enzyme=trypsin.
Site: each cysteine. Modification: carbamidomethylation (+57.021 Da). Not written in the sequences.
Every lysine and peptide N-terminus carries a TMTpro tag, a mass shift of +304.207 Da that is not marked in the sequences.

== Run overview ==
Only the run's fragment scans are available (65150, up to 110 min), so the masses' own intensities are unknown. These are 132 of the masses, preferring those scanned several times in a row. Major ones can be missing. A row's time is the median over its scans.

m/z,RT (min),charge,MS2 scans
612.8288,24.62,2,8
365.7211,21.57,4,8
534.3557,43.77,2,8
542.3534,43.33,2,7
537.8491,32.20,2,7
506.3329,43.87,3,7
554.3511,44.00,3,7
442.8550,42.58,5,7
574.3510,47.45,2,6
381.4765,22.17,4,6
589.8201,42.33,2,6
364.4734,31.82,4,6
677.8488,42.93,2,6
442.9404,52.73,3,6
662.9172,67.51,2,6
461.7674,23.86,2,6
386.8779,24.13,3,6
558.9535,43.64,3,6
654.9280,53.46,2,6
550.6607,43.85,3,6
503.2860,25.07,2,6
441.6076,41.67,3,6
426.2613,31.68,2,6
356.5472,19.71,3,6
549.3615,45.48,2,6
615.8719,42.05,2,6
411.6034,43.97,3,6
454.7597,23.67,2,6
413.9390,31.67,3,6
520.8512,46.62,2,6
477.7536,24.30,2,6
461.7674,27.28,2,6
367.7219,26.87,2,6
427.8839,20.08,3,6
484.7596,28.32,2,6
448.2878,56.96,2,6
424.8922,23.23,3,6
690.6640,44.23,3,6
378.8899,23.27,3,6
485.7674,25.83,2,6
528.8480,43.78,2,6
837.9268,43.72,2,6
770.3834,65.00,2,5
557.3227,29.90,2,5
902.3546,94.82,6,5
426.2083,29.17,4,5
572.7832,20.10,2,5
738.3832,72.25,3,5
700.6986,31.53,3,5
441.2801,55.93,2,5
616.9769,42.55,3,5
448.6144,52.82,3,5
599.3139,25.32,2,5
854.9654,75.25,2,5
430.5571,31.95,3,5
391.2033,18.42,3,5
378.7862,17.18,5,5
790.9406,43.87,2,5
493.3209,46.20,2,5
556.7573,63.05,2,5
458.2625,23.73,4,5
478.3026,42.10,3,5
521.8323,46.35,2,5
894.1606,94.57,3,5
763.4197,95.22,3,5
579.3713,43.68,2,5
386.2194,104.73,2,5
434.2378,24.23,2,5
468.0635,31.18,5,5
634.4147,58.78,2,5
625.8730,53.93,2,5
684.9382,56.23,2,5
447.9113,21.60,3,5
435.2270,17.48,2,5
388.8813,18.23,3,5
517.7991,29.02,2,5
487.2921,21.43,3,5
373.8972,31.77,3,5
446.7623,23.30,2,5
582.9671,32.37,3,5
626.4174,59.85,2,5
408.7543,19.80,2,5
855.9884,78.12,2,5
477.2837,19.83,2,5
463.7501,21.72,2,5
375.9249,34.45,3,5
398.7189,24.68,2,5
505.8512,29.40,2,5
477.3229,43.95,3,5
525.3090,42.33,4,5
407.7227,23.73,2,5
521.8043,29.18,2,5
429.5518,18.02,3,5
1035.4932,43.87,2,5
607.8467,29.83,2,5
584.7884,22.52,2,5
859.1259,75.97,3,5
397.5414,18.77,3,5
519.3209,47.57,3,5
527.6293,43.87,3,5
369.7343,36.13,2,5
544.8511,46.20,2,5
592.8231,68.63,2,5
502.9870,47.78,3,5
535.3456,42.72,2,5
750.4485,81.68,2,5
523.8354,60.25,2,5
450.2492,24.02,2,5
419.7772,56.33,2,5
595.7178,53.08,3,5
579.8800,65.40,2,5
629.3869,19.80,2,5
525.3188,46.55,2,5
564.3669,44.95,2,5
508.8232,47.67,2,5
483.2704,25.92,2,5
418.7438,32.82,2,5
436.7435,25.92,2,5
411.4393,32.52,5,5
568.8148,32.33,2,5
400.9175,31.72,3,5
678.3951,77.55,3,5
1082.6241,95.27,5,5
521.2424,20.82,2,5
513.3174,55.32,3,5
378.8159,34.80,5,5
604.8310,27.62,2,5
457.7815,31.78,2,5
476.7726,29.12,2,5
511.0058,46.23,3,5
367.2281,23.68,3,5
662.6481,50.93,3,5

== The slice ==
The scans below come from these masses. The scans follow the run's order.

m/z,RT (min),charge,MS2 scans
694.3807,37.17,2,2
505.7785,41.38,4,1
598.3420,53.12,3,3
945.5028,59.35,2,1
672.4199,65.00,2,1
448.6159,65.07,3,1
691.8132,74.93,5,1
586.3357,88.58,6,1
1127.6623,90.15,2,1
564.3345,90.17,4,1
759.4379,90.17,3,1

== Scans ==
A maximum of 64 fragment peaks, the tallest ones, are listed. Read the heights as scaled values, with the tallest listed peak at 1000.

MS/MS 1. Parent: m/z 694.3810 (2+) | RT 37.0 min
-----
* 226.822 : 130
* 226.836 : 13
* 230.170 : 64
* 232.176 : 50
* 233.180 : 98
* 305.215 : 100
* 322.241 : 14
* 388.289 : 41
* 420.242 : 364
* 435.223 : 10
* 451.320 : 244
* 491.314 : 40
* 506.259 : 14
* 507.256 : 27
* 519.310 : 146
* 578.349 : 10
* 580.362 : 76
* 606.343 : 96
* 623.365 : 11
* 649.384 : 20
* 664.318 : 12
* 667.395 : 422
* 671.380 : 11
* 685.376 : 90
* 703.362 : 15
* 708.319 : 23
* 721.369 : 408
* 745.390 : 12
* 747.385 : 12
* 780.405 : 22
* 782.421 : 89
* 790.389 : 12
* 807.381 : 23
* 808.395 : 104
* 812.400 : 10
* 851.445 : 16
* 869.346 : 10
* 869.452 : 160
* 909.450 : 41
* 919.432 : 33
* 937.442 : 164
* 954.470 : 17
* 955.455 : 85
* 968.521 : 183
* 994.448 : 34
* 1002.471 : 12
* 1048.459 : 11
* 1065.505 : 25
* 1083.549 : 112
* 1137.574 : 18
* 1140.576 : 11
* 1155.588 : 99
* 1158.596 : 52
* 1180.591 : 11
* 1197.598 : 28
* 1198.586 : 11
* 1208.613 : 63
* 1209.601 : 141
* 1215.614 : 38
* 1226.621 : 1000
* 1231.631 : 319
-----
ID: DVSDSEK
Posterior probability: 0.99
Peak identities: tag ion = 305.215; b1 = 420.242; y1 = 451.320; a2 = 491.314; b2 = 519.310; a3 = 578.349; y2 = 580.362; b3 = 606.343; y3-H2O = 649.384; y3 = 667.395; prec-H2O++ = 685.376; b4-H2O = 703.362; b4 = 721.369; a5 = 780.405; y4 = 782.421; b5-H2O = 790.389; b5 = 808.395; y5-H2O = 851.445; y5 = 869.452; a6 = 909.450; b6-H2O = 919.432; b6 = 937.442; y6 = 968.521

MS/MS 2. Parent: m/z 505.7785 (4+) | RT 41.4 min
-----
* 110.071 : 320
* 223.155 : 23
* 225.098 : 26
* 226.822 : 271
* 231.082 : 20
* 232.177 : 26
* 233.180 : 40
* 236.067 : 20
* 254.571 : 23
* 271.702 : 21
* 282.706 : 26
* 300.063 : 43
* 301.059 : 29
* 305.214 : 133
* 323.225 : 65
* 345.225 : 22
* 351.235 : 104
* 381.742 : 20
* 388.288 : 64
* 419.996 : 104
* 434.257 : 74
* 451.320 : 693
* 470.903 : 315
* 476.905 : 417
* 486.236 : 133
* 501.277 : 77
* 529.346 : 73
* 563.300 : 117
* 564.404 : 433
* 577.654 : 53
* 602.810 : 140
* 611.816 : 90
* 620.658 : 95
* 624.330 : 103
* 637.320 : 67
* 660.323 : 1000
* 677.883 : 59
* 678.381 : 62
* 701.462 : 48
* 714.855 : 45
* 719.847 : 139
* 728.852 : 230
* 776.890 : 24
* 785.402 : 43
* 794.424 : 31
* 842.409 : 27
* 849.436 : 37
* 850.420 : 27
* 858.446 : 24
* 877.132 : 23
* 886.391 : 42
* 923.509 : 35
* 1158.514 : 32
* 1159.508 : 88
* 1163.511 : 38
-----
ID: EELERENN[Deamidated]HLK
Posterior probability: 0.90
Close rivals: EELEREN[Deamidated]NHLK - 0.05
The fragments leave the site open.
Peak identities under the best match: H immonium = 110.071; y2++ = 282.706; tag ion = 305.214; y3++ = 351.235; b1 = 434.257; y1 = 451.320; b9+++ = 486.236; prec-H2O++++ = 501.277; b2 = 563.300; y2 = 564.404; b7++ = 602.810; b8++ = 660.323; y3 = 701.462; b9-H2O++ = 719.847; b9++ = 728.852; b10++ = 785.402

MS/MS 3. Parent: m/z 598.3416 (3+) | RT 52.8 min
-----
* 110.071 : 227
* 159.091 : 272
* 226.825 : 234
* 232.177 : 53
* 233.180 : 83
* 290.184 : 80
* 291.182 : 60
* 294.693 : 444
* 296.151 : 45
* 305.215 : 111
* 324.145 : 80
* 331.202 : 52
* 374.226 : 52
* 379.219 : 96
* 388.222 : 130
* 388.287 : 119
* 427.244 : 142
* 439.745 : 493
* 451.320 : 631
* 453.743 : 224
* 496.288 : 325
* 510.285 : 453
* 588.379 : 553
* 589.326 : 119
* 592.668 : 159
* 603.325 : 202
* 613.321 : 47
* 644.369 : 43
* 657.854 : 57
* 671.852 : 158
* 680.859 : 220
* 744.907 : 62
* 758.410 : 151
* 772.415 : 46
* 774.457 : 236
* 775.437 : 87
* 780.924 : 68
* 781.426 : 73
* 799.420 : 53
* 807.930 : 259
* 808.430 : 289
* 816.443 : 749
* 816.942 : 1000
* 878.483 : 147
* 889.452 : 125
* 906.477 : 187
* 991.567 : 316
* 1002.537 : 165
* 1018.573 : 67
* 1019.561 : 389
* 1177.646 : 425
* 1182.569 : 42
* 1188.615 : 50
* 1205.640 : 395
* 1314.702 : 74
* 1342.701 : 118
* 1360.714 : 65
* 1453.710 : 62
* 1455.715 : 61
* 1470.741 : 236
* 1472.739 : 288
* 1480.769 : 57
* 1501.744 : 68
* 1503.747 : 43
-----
ID: RAENMLWHK
Posterior probability: 0.99
Peak identities: H immonium = 110.071; W immonium = 159.091; y2++ = 294.693; int. WH-CO = 296.151; tag ion = 305.215; int. WH = 324.145; b3++ = 331.202; b4-H2O++ = 379.219; b4++ = 388.222; y1 = 451.320; b5++ = 453.743; b6++ = 510.285; y2 = 588.379; prec-NH3+++ = 592.668; b7++ = 603.325; b3-NH3 = 644.369; y8-H2O++ = 657.854; b8++ = 671.852; b4-NH3 = 758.410; y3 = 774.457; b4 = 775.437; a5 = 878.483; b5-NH3 = 889.452; b5 = 906.477; a6 = 991.567; b6-NH3 = 1002.537; y5 = 1018.573; b6 = 1019.561; a7 = 1177.646; b7-NH3 = 1188.615; b7 = 1205.640; y8-H2O = 1314.702; b8 = 1342.701

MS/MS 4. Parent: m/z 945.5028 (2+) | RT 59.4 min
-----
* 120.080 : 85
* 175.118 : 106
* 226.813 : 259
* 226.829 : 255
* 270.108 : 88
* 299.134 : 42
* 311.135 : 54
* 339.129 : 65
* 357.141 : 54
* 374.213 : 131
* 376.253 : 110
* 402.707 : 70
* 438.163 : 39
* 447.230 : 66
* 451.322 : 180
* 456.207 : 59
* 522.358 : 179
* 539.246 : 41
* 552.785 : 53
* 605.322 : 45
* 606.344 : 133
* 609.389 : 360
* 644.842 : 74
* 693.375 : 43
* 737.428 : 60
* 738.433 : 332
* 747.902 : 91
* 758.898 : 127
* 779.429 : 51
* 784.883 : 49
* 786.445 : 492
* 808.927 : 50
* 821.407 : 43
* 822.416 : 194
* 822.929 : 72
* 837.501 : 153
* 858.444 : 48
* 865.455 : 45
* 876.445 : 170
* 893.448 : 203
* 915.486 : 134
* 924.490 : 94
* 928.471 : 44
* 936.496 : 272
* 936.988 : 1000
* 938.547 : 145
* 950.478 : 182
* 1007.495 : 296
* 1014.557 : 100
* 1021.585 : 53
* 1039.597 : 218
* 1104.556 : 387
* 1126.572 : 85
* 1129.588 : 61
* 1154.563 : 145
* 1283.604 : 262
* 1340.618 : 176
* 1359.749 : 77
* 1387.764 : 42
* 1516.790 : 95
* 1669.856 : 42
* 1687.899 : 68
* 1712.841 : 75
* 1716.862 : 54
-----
ID: NGERDIDALVEQAR
Posterior probability: 0.99
Peak identities: y1 = 175.118; y3 = 374.213; b7++ = 552.785; b3 = 605.322; b9++ = 644.842; b11++ = 758.898; y7 = 786.445; b12++ = 822.929; b13++ = 858.444; b5 = 876.445; prec-H2O++ = 936.496; prec-NH3++ = 936.988; y9 = 1014.557; b7 = 1104.556; y10 = 1129.588; b11 = 1516.790

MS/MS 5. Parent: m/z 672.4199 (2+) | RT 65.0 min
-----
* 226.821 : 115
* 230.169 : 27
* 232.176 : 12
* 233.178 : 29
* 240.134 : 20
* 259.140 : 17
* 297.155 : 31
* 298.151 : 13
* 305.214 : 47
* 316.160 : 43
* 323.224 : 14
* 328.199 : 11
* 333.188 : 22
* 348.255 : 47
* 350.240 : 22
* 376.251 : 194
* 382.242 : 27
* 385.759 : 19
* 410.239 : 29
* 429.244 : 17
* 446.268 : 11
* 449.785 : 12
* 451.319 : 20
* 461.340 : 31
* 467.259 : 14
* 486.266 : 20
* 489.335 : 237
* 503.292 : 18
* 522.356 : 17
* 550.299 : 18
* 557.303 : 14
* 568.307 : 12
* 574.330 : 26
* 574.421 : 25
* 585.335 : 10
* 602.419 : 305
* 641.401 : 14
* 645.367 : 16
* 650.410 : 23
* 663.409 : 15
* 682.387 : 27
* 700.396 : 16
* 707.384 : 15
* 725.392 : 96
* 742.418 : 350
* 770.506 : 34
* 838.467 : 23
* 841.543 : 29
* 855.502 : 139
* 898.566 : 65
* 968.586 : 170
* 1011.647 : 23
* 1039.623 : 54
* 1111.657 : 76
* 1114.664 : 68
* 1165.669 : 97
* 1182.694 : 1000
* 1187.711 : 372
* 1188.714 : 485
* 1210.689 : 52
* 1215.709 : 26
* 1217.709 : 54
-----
ID: AIIPAAGLGTR
Posterior probability: 0.99
Peak identities: int. PAA = 240.134; y2-NH3 = 259.140; int. PAAG = 297.155; tag ion = 305.214; y3-NH3 = 316.160; y3 = 333.188; a1 = 348.255; b1 = 376.251; int. PAAGL = 410.239; y4-NH3 = 429.244; y4 = 446.268; a2 = 461.340; int. PAAGLG = 467.259; y5-NH3 = 486.266; b2 = 489.335; y5 = 503.292; y6-NH3 = 557.303; y6 = 574.330; a3 = 574.421; b3 = 602.419; y7 = 645.367; prec-H2O++ = 663.409; y8-NH3 = 725.392; y8 = 742.418; b5 = 770.506; b6 = 841.543; y9 = 855.502; b7 = 898.566; y10 = 968.586; b8 = 1011.647

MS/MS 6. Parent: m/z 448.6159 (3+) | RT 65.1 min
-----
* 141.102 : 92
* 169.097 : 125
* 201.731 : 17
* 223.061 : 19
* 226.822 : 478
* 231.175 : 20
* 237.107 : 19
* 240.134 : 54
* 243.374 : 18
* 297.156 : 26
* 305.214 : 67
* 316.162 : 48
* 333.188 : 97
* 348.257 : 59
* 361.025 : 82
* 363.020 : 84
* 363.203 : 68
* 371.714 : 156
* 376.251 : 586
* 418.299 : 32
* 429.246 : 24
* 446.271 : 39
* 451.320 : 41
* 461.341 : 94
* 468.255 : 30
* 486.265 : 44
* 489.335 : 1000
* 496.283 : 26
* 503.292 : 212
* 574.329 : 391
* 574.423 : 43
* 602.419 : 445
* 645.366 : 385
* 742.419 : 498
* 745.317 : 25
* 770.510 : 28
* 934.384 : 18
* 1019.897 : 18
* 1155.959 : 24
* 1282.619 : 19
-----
The same neutral mass as scan 5, in a different charge state and at about the same time. Shared peaks include that scan's b3, b5, y3, y4, y5, y6, y7 and y8.
ID: AIIPAAGLGTR
Posterior probability: 0.99
Peak identities: int. PA-CO = 141.102; int. PA = 169.097; int. PAA = 240.134; int. PAAG = 297.156; tag ion = 305.214; y3-NH3 = 316.162; y3 = 333.188; a1 = 348.257; y8-NH3++ = 363.203; y8++ = 371.714; b1 = 376.251; y4-NH3 = 429.246; y4 = 446.271; a2 = 461.341; y5-NH3 = 486.265; b2 = 489.335; y5 = 503.292; y6 = 574.329; a3 = 574.423; b3 = 602.419; y7 = 645.366; y8 = 742.419; b5 = 770.510

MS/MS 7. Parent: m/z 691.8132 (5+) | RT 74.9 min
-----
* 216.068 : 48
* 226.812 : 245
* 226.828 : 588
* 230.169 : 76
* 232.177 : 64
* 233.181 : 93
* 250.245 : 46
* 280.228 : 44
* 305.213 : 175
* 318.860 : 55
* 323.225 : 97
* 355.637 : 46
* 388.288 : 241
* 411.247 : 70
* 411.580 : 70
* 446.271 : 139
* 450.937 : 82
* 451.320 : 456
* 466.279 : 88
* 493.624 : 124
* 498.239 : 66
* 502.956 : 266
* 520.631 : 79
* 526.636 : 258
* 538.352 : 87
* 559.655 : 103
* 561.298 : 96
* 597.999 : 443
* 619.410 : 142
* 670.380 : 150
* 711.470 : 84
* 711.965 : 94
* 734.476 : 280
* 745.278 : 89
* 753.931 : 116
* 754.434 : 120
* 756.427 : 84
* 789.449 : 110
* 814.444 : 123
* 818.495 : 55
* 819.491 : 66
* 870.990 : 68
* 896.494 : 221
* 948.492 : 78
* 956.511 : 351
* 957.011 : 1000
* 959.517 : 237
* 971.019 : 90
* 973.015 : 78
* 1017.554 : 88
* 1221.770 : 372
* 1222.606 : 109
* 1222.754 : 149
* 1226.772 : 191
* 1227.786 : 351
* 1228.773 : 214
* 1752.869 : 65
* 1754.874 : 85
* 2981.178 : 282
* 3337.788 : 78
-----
ID: LHKEDFQAVDIEAIAKPVSK
Posterior probability: 0.95
Peak identities: tag ion = 305.213; b5+++ = 411.247; b5+++ M+1 = 411.580; y1 = 451.320; b7+++ = 502.956; b8+++ = 526.636; y2 = 538.352; b9+++ = 559.655; b10+++ = 597.999; y6++ = 619.410; y8++ = 711.470; y4 = 734.476; b7++ = 753.931; b7++ M+1 = 754.434; b8++ = 789.449; b10++ = 896.494; b12++ = 1017.554

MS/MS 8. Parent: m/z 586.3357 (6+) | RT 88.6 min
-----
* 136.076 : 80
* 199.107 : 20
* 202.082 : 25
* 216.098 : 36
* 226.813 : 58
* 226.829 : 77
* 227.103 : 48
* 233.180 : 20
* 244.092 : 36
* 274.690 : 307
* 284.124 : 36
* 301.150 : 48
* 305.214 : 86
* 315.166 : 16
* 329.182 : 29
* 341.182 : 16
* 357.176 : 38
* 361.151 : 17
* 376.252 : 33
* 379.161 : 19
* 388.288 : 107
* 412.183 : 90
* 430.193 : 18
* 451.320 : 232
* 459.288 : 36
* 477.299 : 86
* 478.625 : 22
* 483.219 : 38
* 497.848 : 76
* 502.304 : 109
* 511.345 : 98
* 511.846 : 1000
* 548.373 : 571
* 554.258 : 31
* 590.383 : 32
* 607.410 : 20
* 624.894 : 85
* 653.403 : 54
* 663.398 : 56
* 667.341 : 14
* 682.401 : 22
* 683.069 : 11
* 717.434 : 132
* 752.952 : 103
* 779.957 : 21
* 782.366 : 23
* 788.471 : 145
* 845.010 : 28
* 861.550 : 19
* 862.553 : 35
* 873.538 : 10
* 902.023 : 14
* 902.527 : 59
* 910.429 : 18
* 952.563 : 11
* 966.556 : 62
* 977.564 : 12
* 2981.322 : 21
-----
ID: ATLKPEGQAALDQLYSQLSNLDPK
Posterior probability: 0.99
Peak identities: Y immonium = 136.076; int. PE-CO = 199.107; int. SN = 202.082; int. SQ = 216.098; int. PE = 227.103; int. DQ = 244.092; y2++ = 274.690; int. PEG = 284.124; tag ion = 305.214; int. LSN = 315.166; int. SQL = 329.182; int. LDQ = 357.176; int. YSQ-H2O = 361.151; b1 = 376.252; int. YSQ = 379.161; int. PEGQ = 412.183; int. SNLD = 430.193; y1 = 451.320; b2-H2O = 459.288; b2 = 477.299; int. PEGQA = 483.219; b4++ = 511.846; y2 = 548.373; int. PEGQAA = 554.258; b3 = 590.383; b6++ = 624.894; b7++ = 653.403; y3 = 663.398; b8++ = 717.434; b9++ = 752.952; b10-NH3++ = 779.957; b10++ = 788.471; b11++ = 845.010; b12++ = 902.527; b13++ = 966.556; y6 = 977.564

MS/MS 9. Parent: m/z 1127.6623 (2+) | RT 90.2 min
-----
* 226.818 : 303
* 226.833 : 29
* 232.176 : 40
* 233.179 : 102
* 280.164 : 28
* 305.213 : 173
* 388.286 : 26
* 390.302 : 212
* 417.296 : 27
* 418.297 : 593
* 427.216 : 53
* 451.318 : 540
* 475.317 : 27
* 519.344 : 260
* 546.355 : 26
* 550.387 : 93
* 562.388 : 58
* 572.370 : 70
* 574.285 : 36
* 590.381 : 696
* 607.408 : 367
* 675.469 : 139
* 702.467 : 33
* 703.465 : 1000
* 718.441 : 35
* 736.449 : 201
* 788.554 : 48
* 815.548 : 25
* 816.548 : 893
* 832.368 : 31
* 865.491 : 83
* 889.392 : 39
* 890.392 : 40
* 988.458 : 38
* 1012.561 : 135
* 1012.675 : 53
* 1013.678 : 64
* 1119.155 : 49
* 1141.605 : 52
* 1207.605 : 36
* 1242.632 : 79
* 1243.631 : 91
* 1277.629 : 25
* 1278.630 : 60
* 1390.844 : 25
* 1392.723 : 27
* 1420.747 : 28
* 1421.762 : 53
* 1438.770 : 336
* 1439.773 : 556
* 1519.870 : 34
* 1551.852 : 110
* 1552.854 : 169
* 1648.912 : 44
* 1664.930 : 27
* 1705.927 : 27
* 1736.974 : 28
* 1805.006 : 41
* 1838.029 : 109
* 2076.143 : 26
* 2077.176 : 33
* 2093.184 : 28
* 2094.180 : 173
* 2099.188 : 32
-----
ID: ITAILPVTEFEEGVK
Posterior probability: 0.99
Peak identities: tag ion = 305.213; a1 = 390.302; b1 = 418.297; int. PVTE = 427.216; y1 = 451.318; b2 = 519.344; y2 = 550.387; a3 = 562.388; b3-H2O = 572.370; int. PVTEF = 574.285; b3 = 590.381; y3 = 607.408; a4 = 675.469; b4 = 703.465; y4-H2O = 718.441; y4 = 736.449; a5 = 788.554; b5 = 816.548; y5 = 865.491; y6 = 1012.561; b7 = 1012.675; b7 M+1 = 1013.678; prec-NH3++ = 1119.155; y7 = 1141.605; y10-H2O = 1420.747; y10 = 1438.770; y10 M+1 = 1439.773; y11 = 1551.852; y11 M+1 = 1552.854; y12 = 1664.930

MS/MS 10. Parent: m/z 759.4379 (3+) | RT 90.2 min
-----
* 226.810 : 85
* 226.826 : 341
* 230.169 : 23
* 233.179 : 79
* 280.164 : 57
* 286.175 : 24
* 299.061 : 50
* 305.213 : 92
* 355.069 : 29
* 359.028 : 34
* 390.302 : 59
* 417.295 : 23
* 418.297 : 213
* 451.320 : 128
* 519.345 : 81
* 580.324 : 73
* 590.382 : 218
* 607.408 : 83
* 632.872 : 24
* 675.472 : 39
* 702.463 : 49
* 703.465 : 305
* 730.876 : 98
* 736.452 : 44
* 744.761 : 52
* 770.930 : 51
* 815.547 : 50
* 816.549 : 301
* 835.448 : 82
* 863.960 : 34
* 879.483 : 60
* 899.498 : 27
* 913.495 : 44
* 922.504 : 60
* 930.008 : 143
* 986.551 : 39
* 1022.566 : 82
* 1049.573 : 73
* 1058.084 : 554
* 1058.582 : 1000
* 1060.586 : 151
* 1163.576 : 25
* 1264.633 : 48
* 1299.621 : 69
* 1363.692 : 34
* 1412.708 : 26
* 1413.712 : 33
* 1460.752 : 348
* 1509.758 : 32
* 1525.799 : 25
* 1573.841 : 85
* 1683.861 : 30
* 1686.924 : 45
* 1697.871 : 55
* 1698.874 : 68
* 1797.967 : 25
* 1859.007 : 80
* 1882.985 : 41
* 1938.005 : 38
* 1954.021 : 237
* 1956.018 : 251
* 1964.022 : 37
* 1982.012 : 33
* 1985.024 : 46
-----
Relative to scan 9, the neutral mass is about 21.98 Da heavier. Shared peaks include scan 9's b1, b2, b3, b4, b5, y1, y3 and y4. Shifted by that mass: that scan's y7 to 1163.576, y10 to 1460.752, y11 to 1573.841, y12 to 1686.924.
ID: ITAILPVTEFEEGVK plus a sodium ion in place of a proton (+21.982 Da), site not determined
Posterior probability: 0.90
Peak identities: int. TAI = 286.175; tag ion = 305.213; a1 = 390.302; b1 = 418.297; y1 = 451.320; b2 = 519.345; b3 = 590.382; y3 = 607.408; a4 = 675.472; b4 = 703.465; y10++ = 730.876; y4 = 736.452; b5 = 816.549; y12-NH3++ = 835.448; y13++ = 879.483; y14++ = 930.008; y7 = 1163.576; y8 = 1264.633; y9 = 1363.692; y10 = 1460.752; y11 = 1573.841; y12 = 1686.924; y14 = 1859.007

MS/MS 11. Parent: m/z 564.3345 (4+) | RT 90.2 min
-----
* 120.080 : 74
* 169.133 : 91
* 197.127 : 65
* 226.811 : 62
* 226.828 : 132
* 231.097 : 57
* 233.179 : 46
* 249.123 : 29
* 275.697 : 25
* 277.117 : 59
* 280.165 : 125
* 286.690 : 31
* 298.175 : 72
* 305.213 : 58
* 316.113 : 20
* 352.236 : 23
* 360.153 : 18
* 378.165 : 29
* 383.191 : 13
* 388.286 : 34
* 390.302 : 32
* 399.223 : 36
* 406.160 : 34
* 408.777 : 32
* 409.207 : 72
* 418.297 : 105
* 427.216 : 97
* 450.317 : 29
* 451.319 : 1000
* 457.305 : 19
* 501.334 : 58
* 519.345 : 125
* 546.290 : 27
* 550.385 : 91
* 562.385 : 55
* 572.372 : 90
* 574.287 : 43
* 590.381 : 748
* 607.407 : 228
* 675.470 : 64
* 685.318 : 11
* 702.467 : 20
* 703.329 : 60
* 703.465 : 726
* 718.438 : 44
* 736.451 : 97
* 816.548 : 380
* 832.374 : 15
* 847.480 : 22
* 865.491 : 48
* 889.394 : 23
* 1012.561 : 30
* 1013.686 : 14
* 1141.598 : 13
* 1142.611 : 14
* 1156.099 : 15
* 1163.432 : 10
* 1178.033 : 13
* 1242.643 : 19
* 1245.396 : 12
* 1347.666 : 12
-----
Same neutral mass as scan 9, in a different charge state and at about the same time. Recurring here: scan 9's b5, y1, y2, y3, y4, y5, y6 and y7.
ID: ITAILPVTEFEEGVK
Posterior probability: 0.99
Peak identities: F immonium = 120.080; int. PV-CO = 169.133; int. PV = 197.127; int. TE = 231.097; int. EF-CO = 249.123; y2++ = 275.697; int. EF = 277.117; int. PVT-H2O = 280.165; int. PVT = 298.175; tag ion = 305.213; int. EEG = 316.113; int. TEF-H2O = 360.153; int. TEF = 378.165; a1 = 390.302; int. EFE = 406.160; b1 = 418.297; int. PVTE = 427.216; y1 = 451.319; b2-H2O = 501.334; b2 = 519.345; y2 = 550.385; a3 = 562.385; b3-H2O = 572.372; int. PVTEF = 574.287; b3 = 590.381; y3 = 607.407; a4 = 675.470; int. PVTEFE = 703.329; b4 = 703.465; y4-H2O = 718.438; y4 = 736.451; b5 = 816.548; y5-H2O = 847.480; y5 = 865.491; y6 = 1012.561; y7 = 1141.598; y7 M+1 = 1142.611; y8 = 1242.643

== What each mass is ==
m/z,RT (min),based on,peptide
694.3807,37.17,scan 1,DVSDSEK
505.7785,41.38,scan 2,EELERENN[Deamidated]HLK (site uncertain)
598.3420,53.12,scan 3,RAENMLWHK
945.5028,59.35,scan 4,NGERDIDALVEQAR
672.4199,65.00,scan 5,AIIPAAGLGTR
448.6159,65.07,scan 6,AIIPAAGLGTR
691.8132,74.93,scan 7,LHKEDFQAVDIEAIAKPVSK
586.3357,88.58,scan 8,ATLKPEGQAALDQLYSQLSNLDPK
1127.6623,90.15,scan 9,ITAILPVTEFEEGVK
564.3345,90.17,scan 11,ITAILPVTEFEEGVK
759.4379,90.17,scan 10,ITAILPVTEFEEGVK with a sodium ion in place of a proton (+21.982 Da) (unlocalised)